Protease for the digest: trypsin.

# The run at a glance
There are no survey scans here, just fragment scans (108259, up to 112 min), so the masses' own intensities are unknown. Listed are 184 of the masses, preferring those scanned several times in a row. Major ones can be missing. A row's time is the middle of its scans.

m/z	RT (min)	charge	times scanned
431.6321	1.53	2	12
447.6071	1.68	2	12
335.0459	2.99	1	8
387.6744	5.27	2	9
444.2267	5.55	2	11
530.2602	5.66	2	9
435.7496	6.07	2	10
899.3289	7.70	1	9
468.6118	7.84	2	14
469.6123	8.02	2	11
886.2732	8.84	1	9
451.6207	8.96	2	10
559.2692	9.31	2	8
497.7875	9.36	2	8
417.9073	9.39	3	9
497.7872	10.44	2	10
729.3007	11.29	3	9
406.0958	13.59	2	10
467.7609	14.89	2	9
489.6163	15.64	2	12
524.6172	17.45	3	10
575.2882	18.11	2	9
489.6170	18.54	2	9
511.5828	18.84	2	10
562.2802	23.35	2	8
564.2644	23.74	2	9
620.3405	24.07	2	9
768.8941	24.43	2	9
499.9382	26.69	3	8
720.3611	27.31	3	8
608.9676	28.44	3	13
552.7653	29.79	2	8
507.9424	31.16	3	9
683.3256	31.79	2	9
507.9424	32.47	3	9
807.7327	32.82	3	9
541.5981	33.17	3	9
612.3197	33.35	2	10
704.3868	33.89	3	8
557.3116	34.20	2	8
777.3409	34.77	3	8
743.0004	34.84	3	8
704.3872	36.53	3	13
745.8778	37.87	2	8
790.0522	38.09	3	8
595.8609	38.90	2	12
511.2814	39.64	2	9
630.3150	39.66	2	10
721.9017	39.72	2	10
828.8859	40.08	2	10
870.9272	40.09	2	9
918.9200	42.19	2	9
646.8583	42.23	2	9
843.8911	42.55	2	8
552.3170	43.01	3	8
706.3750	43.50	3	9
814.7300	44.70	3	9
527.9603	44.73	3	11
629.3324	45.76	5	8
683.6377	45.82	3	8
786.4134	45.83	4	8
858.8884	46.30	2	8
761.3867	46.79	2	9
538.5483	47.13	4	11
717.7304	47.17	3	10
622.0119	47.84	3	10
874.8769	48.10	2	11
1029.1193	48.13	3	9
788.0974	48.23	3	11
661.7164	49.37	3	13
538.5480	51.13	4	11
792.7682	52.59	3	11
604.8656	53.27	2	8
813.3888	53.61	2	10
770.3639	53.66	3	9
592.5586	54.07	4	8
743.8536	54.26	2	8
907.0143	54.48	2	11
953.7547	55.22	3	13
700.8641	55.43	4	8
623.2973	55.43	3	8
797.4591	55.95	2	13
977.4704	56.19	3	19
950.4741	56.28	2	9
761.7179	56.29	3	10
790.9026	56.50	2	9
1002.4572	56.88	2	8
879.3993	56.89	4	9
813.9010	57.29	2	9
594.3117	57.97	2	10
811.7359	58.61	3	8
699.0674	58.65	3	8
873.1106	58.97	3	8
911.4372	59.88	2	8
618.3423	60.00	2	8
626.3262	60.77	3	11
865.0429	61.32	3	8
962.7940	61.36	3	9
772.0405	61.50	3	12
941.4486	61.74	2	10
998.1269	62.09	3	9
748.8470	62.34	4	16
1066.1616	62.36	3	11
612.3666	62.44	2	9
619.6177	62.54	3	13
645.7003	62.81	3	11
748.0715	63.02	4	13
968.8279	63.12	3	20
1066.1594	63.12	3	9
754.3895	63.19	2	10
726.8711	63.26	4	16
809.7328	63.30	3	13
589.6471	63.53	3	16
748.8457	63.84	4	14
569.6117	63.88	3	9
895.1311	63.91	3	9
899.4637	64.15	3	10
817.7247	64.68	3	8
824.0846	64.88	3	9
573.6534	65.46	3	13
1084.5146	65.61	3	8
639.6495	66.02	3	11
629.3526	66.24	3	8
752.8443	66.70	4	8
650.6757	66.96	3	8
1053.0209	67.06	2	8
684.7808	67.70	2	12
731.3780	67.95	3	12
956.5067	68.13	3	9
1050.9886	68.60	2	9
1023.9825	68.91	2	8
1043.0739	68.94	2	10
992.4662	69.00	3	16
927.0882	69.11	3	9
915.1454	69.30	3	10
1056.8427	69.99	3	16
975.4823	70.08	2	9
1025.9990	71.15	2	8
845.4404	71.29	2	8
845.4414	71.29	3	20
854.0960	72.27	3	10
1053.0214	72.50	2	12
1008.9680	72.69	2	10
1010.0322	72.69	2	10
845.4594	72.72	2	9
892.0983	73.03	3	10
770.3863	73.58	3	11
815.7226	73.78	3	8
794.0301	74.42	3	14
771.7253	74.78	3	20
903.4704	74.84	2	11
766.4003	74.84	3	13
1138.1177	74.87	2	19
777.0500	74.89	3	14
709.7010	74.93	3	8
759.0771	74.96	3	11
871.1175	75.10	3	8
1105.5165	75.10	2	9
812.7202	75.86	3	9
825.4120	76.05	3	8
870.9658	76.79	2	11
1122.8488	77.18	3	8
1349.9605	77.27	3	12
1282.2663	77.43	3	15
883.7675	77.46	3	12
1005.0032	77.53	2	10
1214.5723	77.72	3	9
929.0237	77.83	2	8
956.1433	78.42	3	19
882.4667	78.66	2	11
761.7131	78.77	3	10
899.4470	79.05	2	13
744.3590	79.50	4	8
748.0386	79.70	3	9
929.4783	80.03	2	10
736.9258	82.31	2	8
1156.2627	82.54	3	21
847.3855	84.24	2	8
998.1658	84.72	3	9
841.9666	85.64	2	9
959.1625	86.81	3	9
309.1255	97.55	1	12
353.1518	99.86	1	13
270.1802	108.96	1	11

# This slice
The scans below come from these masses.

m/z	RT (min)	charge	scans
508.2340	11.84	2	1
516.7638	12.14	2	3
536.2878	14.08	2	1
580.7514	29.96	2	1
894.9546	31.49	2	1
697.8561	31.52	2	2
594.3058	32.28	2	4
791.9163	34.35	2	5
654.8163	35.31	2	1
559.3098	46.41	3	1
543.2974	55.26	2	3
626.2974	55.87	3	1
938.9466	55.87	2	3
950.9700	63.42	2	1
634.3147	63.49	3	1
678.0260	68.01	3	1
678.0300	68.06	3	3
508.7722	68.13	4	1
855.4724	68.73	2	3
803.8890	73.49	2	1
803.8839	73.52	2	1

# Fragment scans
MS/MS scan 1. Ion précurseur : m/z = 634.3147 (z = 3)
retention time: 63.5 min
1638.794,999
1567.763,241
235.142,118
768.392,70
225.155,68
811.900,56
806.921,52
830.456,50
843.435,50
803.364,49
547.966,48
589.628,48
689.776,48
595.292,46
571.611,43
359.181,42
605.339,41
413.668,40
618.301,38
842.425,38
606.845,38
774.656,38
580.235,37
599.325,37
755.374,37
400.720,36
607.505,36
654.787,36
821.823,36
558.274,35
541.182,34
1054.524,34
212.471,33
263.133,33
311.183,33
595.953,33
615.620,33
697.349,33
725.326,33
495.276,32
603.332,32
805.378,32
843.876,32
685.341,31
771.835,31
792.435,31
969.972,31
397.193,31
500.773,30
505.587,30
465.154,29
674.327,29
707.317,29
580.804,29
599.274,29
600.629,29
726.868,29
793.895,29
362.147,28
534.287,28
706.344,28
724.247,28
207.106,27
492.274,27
Annotated peaks: 768.392 [y6]; 726.868 [y12 2+]; 1567.763 [y13]; 1638.794 [y14]; 803.364 [b7-H2O]; 558.274 [b10-H2O 2+]; 235.142 [a2]
Peptide call: VYADDEKALQEFMTIK (fairly high)

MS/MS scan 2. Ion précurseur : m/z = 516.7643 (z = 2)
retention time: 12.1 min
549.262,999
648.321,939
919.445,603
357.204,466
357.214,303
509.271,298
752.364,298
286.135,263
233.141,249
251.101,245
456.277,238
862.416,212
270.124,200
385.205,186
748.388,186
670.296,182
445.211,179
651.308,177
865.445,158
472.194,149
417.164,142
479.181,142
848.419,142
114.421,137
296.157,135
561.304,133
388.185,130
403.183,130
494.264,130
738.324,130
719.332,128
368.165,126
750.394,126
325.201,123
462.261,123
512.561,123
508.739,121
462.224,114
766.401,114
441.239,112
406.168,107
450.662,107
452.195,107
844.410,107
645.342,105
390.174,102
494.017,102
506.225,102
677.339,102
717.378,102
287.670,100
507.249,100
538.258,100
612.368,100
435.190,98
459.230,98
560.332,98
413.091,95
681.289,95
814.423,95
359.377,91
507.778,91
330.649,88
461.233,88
Annotated peaks: 462.224 [y4]; 549.262 [y5]; 648.321 [y6]; 862.416 [y8]; 919.445 [y9]; 286.135 [b3]; 385.205 [b4]; 844.410 [y8-H2O]
Peptide call: IGDVVSTEGR (high)

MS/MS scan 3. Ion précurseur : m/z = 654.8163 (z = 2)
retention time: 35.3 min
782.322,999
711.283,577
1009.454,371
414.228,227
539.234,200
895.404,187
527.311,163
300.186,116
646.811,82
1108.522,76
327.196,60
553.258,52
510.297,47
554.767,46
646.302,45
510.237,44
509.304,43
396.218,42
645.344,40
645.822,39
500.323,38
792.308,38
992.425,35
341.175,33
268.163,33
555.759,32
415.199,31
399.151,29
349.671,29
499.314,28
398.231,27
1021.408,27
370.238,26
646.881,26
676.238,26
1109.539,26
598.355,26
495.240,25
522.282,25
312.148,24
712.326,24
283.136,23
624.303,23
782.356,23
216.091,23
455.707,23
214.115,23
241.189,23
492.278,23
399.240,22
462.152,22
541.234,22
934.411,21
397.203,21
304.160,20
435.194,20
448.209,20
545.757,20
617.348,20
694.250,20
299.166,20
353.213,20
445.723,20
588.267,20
Annotated peaks: 539.234 [y4]; 711.283 [y6]; 782.322 [y7]; 895.404 [y8]; 448.209 [y8 2+]; 1009.454 [y9]; 1108.522 [y10]; 554.767 [y10 2+]; 300.186 [b3]; 414.228 [b4]; 527.311 [b5]; 598.355 [b6]; 694.250 [y6-NH3]; 992.425 [y9-NH3]; 545.757 [y10-H2O 2+]; 396.218 [b4-H2O]; 397.203 [b4-NH3]; 509.304 [b5-H2O]; 510.297 [b5-NH3]; 645.822 [parent-H2O 2+]; 646.302 [parent-NH3 2+]
Peptide call: TVVNIAGDGC[Carbamidomethyl]FR (high)

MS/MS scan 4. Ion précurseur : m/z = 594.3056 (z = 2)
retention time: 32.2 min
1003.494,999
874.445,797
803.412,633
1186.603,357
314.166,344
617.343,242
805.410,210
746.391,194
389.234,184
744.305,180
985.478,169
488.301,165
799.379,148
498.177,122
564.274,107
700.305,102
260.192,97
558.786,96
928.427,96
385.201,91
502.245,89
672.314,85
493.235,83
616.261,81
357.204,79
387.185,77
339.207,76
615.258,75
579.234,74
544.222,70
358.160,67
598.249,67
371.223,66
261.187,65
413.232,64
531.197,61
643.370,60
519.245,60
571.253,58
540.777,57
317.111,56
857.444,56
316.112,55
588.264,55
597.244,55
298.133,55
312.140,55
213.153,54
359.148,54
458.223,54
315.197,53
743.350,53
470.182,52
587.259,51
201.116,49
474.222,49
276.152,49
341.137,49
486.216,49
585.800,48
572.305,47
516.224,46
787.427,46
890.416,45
Annotated peaks: 260.192 [y2]; 389.234 [y3]; 488.301 [y4]; 617.343 [y5]; 746.391 [y6]; 803.412 [y7]; 874.445 [y8]; 1003.494 [y9]; 502.245 [y9 2+]; 558.786 [y10 2+]; 314.166 [b3]; 385.201 [b4]; 700.305 [b7]; 799.379 [b8]; 928.427 [b9]; 371.223 [y3-H2O]; 985.478 [y9-H2O]; 493.235 [y9-H2O 2+]; 672.314 [a7]; 585.800 [parent-NH3 2+]; 316.112 [internal-GEE]
Peptide call: ALEAGEEVEKL (high)

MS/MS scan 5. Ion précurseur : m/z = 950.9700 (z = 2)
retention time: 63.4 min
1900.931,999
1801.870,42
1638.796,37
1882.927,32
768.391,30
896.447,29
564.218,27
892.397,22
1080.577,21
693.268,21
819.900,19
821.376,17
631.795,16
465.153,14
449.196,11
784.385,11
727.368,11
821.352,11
Annotated peaks: 768.391 [y6]; 896.447 [y7]; 1080.577 [y9]; 784.385 [y13 2+]; 1638.796 [y14]; 819.900 [y14 2+]; 1801.870 [y15]; 449.196 [b4]; 564.218 [b5]; 693.268 [b6]; 821.376 [b7]; 892.397 [b8]; 631.795 [b11 2+]; 1900.931 [parent]
Peptide call: VYADDEKALQEFMTIK (high)

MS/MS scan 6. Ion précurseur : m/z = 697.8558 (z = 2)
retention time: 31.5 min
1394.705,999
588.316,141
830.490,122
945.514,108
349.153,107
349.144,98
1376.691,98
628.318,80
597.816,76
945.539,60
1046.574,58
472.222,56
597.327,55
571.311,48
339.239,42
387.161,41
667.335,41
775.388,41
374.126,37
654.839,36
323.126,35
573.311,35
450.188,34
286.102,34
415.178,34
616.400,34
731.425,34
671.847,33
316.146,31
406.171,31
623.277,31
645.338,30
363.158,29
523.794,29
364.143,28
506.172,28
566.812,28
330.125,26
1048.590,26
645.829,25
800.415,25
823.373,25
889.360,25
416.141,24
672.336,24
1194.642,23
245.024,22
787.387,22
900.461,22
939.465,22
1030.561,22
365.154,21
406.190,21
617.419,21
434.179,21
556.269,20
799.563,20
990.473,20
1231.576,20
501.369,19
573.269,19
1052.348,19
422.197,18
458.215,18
Annotated peaks: 501.369 [y4]; 616.400 [y5]; 731.425 [y6]; 830.490 [y7]; 945.514 [y8]; 1046.574 [y9]; 523.794 [y9 2+]; 597.327 [y10 2+]; 349.153 [b3]; 450.188 [b4]; 588.316 [y10-H2O 2+]; 645.338 [y11-H2O 2+]; 645.829 [y11-NH3 2+]; 1231.576 [b11-NH3]; 1394.705 [parent]; 316.146 [internal-TDV]; 330.125 [internal-DVD]
Peptide call: SNFTDVDDKIIK (high)

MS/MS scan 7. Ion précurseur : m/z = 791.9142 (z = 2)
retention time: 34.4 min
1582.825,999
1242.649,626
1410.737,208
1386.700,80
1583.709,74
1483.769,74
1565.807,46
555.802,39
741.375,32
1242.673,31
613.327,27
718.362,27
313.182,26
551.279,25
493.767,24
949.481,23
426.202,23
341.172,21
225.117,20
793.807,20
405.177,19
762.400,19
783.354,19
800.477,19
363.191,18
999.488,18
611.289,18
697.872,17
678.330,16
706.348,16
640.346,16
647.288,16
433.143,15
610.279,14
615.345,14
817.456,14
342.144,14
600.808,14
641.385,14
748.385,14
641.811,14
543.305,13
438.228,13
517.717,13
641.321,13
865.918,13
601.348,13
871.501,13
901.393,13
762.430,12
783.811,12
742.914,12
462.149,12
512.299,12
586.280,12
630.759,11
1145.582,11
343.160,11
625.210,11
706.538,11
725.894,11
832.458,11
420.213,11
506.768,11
Annotated peaks: 426.202 [y4]; 611.289 [y6]; 949.481 [y10]; 1145.582 [y12]; 1242.649 [y13]; 1410.737 [y15]; 341.172 [b4]; 438.228 [b5]; 725.894 [b16 2+]; 613.327 [y13-NH3 2+]; 420.213 [b5-H2O]; 313.182 [a4]; 1582.825 [parent]
Peptide call: ATPAPPVGPALGQHGVN (low)

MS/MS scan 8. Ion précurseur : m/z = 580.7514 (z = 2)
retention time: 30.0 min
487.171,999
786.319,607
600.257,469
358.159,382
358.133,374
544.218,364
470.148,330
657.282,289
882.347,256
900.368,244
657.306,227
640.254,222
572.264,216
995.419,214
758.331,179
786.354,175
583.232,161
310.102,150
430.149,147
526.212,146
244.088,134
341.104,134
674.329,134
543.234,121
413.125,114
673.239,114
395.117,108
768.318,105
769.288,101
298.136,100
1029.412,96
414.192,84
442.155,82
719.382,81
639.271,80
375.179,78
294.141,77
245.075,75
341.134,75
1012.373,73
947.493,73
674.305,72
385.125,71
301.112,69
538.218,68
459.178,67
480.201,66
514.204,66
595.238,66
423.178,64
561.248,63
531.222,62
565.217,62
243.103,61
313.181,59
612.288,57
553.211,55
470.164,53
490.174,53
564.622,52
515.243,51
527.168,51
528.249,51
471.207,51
Annotated peaks: 561.248 [y5]; 674.329 [y6]; 243.103 [b2]; 358.133 [b3]; 487.171 [b4]; 600.257 [b5]; 657.282 [b6]; 786.319 [b7]; 900.368 [b8]; 1029.412 [b9]; 358.159 [y3-NH3]; 543.234 [y5-H2O]; 544.218 [y5-NH3]; 657.306 [y6-NH3]; 341.104 [b3-NH3]; 470.148 [b4-NH3]; 583.232 [b5-NH3]; 639.271 [b6-H2O]; 640.254 [b6-NH3]; 769.288 [b7-NH3]; 882.347 [b8-H2O]; 1012.373 [b9-NH3]; 459.178 [a4]; 572.264 [a5]; 758.331 [a7]; 245.075 [internal-DE]; 301.112 [internal-GEN]; 414.192 [internal-IGEN]
Peptide call: NQDEIGENEL (high)

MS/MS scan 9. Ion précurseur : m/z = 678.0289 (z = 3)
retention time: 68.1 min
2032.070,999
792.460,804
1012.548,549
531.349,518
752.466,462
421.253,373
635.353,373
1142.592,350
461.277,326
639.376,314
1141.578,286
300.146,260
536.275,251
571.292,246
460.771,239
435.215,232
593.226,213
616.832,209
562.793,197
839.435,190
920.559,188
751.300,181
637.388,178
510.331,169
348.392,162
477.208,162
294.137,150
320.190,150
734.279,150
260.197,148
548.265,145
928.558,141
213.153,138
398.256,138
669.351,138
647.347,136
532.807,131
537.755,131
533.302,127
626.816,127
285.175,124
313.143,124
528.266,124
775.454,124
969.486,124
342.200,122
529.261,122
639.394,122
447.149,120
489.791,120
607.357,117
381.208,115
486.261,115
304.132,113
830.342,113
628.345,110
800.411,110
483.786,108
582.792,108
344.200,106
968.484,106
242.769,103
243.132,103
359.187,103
Annotated peaks: 510.331 [y4]; 639.376 [y5]; 320.190 [y5 2+]; 752.466 [y6]; 920.559 [y8]; 532.807 [y10 2+]; 421.253 [b4]; 536.275 [b5]; 635.353 [b6]; 839.435 [b8]; 968.484 [b9]; 528.266 [b10 2+]; 616.832 [y12-H2O 2+]; 607.357 [a6]; 2032.070 [parent]; 637.388 [internal-PALELL]; 969.486 [b9 iso1]
Peptide call: IGIHDVFGESGPALELLHK (high)

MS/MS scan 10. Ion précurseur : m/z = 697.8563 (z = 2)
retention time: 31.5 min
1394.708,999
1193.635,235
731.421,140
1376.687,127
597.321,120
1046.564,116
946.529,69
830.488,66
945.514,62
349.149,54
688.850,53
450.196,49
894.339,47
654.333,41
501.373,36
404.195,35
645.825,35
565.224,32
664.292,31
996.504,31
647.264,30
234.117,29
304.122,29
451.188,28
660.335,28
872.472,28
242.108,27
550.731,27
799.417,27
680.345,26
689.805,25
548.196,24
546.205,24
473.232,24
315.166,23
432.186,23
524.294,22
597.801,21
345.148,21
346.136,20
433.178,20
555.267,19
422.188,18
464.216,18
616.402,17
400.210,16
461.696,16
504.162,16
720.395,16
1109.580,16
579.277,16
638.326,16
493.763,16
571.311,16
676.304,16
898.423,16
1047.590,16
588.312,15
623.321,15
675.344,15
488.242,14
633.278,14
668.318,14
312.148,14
The same precursor as scan 6 and at about the same time. Recurring here: that scan's b4, y4, y5, y6, y7, y8, y9 and y10 2+.
Annotated peaks: 501.373 [y4]; 616.402 [y5]; 731.421 [y6]; 830.488 [y7]; 945.514 [y8]; 1046.564 [y9]; 1193.635 [y10]; 597.321 [y10 2+]; 654.333 [y11 2+]; 349.149 [b3]; 450.196 [b4]; 565.224 [b5]; 664.292 [b6]; 894.339 [b8]; 588.312 [y10-H2O 2+]; 645.825 [y11-NH3 2+]; 432.186 [b4-H2O]; 433.178 [b4-NH3]; 548.196 [b5-NH3]; 647.264 [b6-NH3]; 688.850 [parent-H2O 2+]; 1394.708 [parent]
Peptide call: SNFTDVDDKIIK (high)

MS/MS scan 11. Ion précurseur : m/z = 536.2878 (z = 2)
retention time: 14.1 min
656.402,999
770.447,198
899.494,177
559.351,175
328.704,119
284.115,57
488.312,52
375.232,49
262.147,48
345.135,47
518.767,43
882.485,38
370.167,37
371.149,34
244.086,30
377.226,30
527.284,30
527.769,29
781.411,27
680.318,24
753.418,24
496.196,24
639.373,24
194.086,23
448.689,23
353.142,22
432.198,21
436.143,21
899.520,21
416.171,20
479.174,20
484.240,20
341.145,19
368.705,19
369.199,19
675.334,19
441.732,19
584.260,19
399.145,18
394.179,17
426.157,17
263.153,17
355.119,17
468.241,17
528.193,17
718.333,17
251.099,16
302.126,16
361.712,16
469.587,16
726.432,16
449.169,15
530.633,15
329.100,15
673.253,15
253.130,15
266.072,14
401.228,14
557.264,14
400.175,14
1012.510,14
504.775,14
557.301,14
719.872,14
Annotated peaks: 262.147 [y2]; 375.232 [y3]; 488.312 [y4]; 559.351 [y5]; 656.402 [y6]; 328.704 [y6 2+]; 770.447 [y7]; 899.494 [y8]; 302.126 [b3]; 416.171 [b4]; 584.260 [b6]; 639.373 [y6-NH3]; 753.418 [y7-NH3]; 441.732 [y8-NH3 2+]; 399.145 [b4-NH3]; 496.196 [b5-NH3]; 680.318 [b7-NH3]; 527.284 [parent-H2O 2+]; 527.769 [parent-NH3 2+]; 345.135 [internal-TEN]
Peptide call: ATENPALISR (high)

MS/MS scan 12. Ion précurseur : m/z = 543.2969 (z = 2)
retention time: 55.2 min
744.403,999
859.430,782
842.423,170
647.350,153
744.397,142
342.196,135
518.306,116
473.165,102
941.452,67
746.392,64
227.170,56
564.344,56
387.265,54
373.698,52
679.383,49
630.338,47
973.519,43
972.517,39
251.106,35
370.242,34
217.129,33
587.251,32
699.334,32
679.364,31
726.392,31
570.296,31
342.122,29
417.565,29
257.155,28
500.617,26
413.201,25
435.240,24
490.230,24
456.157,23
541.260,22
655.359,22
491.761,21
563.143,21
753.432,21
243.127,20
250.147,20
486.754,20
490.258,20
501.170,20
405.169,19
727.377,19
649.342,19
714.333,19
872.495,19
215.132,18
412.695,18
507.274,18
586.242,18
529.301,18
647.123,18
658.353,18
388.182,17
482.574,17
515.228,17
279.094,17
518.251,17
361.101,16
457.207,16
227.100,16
Annotated peaks: 387.265 [y3]; 518.306 [y4]; 647.350 [y5]; 744.403 [y6]; 859.430 [y7]; 972.517 [y8]; 486.754 [y8 2+]; 227.170 [b2]; 342.196 [b3]; 699.334 [b6]; 257.155 [y2-NH3]; 370.242 [y3-NH3]; 630.338 [y5-NH3]; 726.392 [y6-H2O]; 727.377 [y6-NH3]; 227.100 [internal-PE]; 473.165 [internal-DPEM]; 570.296 [internal-PEMLV]; 973.519 [y8 iso1]
Peptide call: LIDPEMLVR (high)

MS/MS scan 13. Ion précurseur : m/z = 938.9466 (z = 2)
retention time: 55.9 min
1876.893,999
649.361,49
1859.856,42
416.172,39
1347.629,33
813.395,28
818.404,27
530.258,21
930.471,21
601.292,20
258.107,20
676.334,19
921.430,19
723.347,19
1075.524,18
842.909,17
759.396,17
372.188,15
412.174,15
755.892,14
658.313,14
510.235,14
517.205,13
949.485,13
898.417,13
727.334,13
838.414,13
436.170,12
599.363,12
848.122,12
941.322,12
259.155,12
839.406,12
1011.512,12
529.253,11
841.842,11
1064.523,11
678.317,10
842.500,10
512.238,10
Annotated peaks: 649.361 [y5]; 949.485 [y7]; 1064.523 [y8]; 601.292 [y9 2+]; 416.172 [b4]; 529.253 [b5]; 676.334 [b6]; 813.395 [b7]; 818.404 [y6-NH3]; 512.238 [b5-NH3]; 658.313 [b6-H2O]; 1876.893 [parent]
Peptide call: SAQELFHDNWPIYTR (fairly high)

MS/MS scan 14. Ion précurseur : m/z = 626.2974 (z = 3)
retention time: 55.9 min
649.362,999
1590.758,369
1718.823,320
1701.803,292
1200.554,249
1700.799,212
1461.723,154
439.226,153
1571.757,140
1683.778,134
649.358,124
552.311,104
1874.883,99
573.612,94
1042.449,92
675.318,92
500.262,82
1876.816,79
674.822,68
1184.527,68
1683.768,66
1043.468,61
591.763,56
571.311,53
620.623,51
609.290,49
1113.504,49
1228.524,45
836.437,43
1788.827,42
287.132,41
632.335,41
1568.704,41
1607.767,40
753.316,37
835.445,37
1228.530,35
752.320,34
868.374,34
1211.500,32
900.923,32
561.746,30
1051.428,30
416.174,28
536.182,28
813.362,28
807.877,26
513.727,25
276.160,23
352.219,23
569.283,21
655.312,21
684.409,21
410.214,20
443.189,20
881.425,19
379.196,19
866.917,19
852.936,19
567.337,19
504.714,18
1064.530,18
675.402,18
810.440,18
Annotated peaks: 276.160 [y2]; 439.226 [y3]; 552.311 [y4]; 649.362 [y5]; 835.445 [y6]; 674.822 [y10 2+]; 1461.723 [y11]; 1590.758 [y12]; 1718.823 [y13]; 573.612 [y13 3+]; 287.132 [b3]; 416.174 [b4]; 1042.449 [b9]; 1228.530 [b10]; 632.335 [y5-NH3]; 1184.527 [y9-NH3]; 1700.799 [y13-H2O]; 1701.803 [y13-NH3]; 1211.500 [b10-NH3]; 620.623 [parent-NH3 3+]; 675.318 [y10 2+ iso1]
Peptide call: SAQELFHDNWPIYTR (high)

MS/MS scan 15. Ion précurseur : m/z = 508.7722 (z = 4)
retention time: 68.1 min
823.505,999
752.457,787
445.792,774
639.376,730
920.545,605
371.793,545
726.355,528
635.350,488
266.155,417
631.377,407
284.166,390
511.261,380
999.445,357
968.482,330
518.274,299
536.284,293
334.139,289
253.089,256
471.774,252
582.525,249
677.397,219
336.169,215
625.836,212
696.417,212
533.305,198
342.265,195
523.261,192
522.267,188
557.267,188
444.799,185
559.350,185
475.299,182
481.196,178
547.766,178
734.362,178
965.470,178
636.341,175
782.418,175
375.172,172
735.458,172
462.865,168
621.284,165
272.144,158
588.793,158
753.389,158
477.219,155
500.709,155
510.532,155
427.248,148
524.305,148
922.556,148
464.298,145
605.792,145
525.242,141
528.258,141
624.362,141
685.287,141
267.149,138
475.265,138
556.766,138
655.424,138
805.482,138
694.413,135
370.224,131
The same neutral mass as scan 9, in a different charge state and at about the same time. Recurring here: scan 9's b5, b6, b9, b10 2+, y5, y6 and y8.
Annotated peaks: 284.166 [y2]; 639.376 [y5]; 752.457 [y6]; 823.505 [y7]; 920.545 [y8]; 625.836 [y12 2+]; 536.284 [b5]; 635.350 [b6]; 782.418 [b7]; 968.482 [b9]; 528.258 [b10 2+]; 556.766 [b11 2+]; 267.149 [y2-NH3]; 805.482 [y7-H2O]; 524.305 [y10-NH3 2+]; 518.274 [b5-H2O]; 547.766 [b11-H2O 2+]; 334.139 [internal-FGE]; 557.267 [b11 2+ iso1]
Peptide call: IGIHDVFGESGPALELLHK (high)

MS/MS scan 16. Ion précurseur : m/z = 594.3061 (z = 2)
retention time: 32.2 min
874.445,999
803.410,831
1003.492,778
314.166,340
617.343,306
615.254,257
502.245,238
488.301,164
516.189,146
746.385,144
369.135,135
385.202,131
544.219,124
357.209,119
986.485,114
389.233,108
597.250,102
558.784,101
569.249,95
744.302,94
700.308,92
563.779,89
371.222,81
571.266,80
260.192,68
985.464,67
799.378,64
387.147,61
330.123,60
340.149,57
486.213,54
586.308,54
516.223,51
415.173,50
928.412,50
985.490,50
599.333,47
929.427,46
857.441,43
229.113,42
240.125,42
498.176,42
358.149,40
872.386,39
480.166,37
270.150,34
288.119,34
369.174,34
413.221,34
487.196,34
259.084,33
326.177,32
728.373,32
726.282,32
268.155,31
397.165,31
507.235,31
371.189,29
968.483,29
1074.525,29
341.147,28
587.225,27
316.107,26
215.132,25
Same precursor as scan 4 and at about the same time. Shared peaks include scan 4's y4, y5, y6, y7, y8, y9, y9 2+ and y10 2+.
Annotated peaks: 260.192 [y2]; 389.233 [y3]; 488.301 [y4]; 617.343 [y5]; 746.385 [y6]; 803.410 [y7]; 874.445 [y8]; 1003.492 [y9]; 502.245 [y9 2+]; 558.784 [y10 2+]; 314.166 [b3]; 385.202 [b4]; 571.266 [b6]; 700.308 [b7]; 799.378 [b8]; 928.412 [b9]; 371.222 [y3-H2O]; 599.333 [y5-H2O]; 728.373 [y6-H2O]; 985.490 [y9-H2O]; 357.209 [a4]; 229.113 [internal-EV]; 371.189 [internal-LEAG]; 387.147 [internal-EAGE]; 487.196 [internal-EEVE]
Peptide call: ALEAGEEVEKL (high)

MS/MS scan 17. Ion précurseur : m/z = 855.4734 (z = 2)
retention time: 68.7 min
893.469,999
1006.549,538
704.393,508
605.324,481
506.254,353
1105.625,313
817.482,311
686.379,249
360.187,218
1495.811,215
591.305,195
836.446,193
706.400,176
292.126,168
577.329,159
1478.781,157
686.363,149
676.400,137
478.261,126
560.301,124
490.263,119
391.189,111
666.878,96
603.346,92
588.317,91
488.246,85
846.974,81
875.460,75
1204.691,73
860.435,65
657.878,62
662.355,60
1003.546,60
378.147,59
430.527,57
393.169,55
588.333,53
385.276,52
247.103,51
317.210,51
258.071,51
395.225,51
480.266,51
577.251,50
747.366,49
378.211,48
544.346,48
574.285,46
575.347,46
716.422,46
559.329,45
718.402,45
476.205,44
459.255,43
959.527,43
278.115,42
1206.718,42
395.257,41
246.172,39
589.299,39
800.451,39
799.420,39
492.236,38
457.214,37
Annotated peaks: 544.346 [y5]; 836.446 [y7]; 893.469 [y8]; 1006.549 [y9]; 1105.625 [y10]; 1204.691 [y11]; 666.878 [y12 2+]; 1495.811 [y13]; 506.254 [b4]; 605.324 [b5]; 704.393 [b6]; 817.482 [b7]; 1003.546 [b9]; 875.460 [y8-H2O]; 657.878 [y12-H2O 2+]; 1478.781 [y13-NH3]; 360.187 [b3-H2O]; 488.246 [b4-H2O]; 686.379 [b6-H2O]; 800.451 [b7-NH3]; 478.261 [a4]; 577.329 [a5]; 676.400 [a6]; 846.974 [parent-NH3 2+]; 278.115 [internal-YN]; 292.126 [internal-YQ]; 490.263 [internal-YQVV]
Peptide call: LTYQVVLGEYNLAVK (high)

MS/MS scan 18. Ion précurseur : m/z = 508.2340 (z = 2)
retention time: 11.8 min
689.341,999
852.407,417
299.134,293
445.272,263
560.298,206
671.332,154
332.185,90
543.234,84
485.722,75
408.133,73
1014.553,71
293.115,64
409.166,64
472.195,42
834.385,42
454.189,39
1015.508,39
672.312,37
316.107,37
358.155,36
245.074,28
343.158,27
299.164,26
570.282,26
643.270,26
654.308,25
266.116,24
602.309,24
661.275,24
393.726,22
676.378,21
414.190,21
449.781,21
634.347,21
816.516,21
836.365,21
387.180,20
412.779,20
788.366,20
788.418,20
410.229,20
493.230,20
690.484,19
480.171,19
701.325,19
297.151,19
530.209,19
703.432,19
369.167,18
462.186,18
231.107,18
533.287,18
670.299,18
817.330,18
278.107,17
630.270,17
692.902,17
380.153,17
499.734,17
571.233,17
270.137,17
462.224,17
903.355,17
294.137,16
Annotated peaks: 445.272 [y4]; 560.298 [y5]; 689.341 [y6]; 852.407 [y7]; 671.332 [y6-H2O]; 672.312 [y6-NH3]; 834.385 [y7-H2O]; 299.134 [a2]; 499.734 [parent-NH3 2+]; 293.115 [internal-YE]
Peptide call: YYEDGIQK (medium)

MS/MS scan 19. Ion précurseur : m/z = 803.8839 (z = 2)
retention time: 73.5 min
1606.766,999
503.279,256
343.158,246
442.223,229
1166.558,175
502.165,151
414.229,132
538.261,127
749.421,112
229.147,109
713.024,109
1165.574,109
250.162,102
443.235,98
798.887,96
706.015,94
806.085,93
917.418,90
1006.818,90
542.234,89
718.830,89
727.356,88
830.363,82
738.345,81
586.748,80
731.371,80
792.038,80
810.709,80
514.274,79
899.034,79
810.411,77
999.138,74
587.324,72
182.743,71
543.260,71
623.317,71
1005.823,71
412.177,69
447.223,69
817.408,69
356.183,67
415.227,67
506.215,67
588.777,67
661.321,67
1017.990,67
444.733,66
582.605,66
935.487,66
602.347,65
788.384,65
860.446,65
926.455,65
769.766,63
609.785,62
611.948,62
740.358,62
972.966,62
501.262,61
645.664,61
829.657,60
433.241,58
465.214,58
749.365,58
Annotated peaks: 503.279 [y4]; 602.347 [y5]; 749.421 [y6]; 935.487 [y7]; 1165.574 [y9]; 661.321 [y11 2+]; 718.830 [y12 2+]; 343.158 [b4]; 442.223 [b5]; 414.229 [a5]; 1606.766 [parent]
Peptide call: AVDGVDDWFVNELK (high)

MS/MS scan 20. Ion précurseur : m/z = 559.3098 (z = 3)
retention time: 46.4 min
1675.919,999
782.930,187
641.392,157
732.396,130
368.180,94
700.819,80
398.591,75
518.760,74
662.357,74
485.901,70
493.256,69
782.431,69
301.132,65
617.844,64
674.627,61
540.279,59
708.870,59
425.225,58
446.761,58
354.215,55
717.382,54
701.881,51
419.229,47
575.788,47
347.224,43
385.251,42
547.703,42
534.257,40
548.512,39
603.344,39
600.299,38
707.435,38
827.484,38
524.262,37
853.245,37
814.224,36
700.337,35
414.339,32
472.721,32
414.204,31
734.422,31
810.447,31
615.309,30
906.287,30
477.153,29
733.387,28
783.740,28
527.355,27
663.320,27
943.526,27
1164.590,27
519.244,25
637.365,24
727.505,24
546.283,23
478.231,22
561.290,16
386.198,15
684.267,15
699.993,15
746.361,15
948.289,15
Annotated peaks: 527.355 [y5]; 641.392 [y6]; 827.484 [y7]; 540.279 [y9 2+]; 732.396 [y12 2+]; 734.422 [b6]; 425.225 [b7 2+]; 810.447 [y7-NH3]; 1675.919 [parent]
Peptide call: IVDRLHDWNILGPK (fairly high)

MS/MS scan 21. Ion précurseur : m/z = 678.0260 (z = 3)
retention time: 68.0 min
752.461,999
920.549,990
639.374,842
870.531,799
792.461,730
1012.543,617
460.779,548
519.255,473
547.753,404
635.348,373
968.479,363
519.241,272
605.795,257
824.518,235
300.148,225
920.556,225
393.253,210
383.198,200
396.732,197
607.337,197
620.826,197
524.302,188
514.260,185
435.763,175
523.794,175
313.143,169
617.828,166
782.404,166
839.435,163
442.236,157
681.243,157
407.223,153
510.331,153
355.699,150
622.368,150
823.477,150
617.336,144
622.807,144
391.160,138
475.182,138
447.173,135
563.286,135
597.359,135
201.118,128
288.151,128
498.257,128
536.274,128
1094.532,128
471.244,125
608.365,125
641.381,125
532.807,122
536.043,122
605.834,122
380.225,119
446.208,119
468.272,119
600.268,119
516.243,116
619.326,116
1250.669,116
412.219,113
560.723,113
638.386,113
The same neutral mass as scan 15, in a different charge state and at about the same time. The peaks in common include that scan's b5, b6, b7, b9, y5, y6 and y8.
Annotated peaks: 510.331 [y4]; 639.374 [y5]; 752.461 [y6]; 920.556 [y8]; 460.779 [y8 2+]; 532.807 [y10 2+]; 1250.669 [y12]; 536.274 [b5]; 635.348 [b6]; 782.404 [b7]; 839.435 [b8]; 968.479 [b9]; 380.225 [y3-NH3]; 523.794 [y10-H2O 2+]; 524.302 [y10-NH3 2+]; 617.336 [b6-H2O]; 519.255 [b10-H2O 2+]; 1094.532 [b11-H2O]; 547.753 [b11-H2O 2+]
Peptide call: IGIHDVFGESGPALELLHK (high)

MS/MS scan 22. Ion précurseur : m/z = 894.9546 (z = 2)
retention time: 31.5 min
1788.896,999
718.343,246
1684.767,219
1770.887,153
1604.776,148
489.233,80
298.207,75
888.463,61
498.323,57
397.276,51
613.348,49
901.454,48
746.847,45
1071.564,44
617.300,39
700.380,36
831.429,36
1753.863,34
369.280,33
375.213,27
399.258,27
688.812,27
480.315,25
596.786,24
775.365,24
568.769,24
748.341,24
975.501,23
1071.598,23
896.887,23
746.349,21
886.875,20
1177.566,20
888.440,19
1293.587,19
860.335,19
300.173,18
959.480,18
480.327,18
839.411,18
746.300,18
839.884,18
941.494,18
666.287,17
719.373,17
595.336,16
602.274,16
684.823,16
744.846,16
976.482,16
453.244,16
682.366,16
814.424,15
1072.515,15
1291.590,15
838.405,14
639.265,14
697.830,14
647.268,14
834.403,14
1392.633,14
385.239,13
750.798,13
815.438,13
Annotated peaks: 489.233 [y4]; 617.300 [y5]; 718.343 [y6]; 831.429 [y7]; 888.463 [y8]; 975.501 [y9]; 1291.590 [y12]; 1392.633 [y13]; 746.349 [y14 2+]; 1604.776 [y15]; 838.405 [y16 2+]; 298.207 [b3]; 397.276 [b4]; 498.323 [b5]; 613.348 [b6]; 700.380 [b7]; 814.424 [b8]; 901.454 [b9]; 1071.564 [b11]; 1072.515 [y10-NH3]; 480.315 [b5-H2O]; 595.336 [b6-H2O]; 682.366 [b7-H2O]; 369.280 [a4]; 1788.896 [parent]; 385.239 [internal-AIVT]
Peptide call: IAIVTDSNSGITQDQAR (high)

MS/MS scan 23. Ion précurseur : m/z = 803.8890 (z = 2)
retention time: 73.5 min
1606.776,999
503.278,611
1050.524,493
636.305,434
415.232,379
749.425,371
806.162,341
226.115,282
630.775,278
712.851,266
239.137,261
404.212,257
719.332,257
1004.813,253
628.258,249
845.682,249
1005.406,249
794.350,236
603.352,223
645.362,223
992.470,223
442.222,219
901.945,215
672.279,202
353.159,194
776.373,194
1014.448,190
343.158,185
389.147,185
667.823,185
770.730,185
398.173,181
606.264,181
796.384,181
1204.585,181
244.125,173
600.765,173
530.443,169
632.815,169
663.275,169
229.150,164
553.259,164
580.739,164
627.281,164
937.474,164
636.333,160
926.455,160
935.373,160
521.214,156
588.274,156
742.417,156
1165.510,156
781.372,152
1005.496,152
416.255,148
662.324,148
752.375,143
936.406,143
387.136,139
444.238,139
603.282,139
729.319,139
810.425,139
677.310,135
Same precursor as scan 19 and at about the same time. Recurring here: scan 19's b4, b5, y4 and y6.
Annotated peaks: 503.278 [y4]; 749.425 [y6]; 1050.524 [y8]; 632.815 [y10 2+]; 343.158 [b4]; 442.222 [b5]; 672.279 [b7]; 1005.406 [b9]
Peptide call: AVDGVDDWFVNELK (fairly high)

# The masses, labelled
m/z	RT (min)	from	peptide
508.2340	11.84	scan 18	YYEDGIQK (uncertain)
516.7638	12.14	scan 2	IGDVVSTEGR
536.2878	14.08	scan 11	ATENPALISR
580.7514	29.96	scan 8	NQDEIGENEL
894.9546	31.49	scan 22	IAIVTDSNSGITQDQAR
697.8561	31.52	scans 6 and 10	SNFTDVDDKIIK
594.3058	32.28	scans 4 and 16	ALEAGEEVEKL
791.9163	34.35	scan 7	ATPAPPVGPALGQHGVN (uncertain)
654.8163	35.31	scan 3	TVVNIAGDGC[Carbamidomethyl]FR
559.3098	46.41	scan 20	IVDRLHDWNILGPK
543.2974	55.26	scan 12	LIDPEMLVR
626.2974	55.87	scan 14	SAQELFHDNWPIYTR
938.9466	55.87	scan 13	SAQELFHDNWPIYTR
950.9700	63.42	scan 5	VYADDEKALQEFMTIK
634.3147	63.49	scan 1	VYADDEKALQEFMTIK
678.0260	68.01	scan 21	IGIHDVFGESGPALELLHK
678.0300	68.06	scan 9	IGIHDVFGESGPALELLHK
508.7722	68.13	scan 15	IGIHDVFGESGPALELLHK
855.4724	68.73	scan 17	LTYQVVLGEYNLAVK
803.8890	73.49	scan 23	AVDGVDDWFVNELK
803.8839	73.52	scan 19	AVDGVDDWFVNELK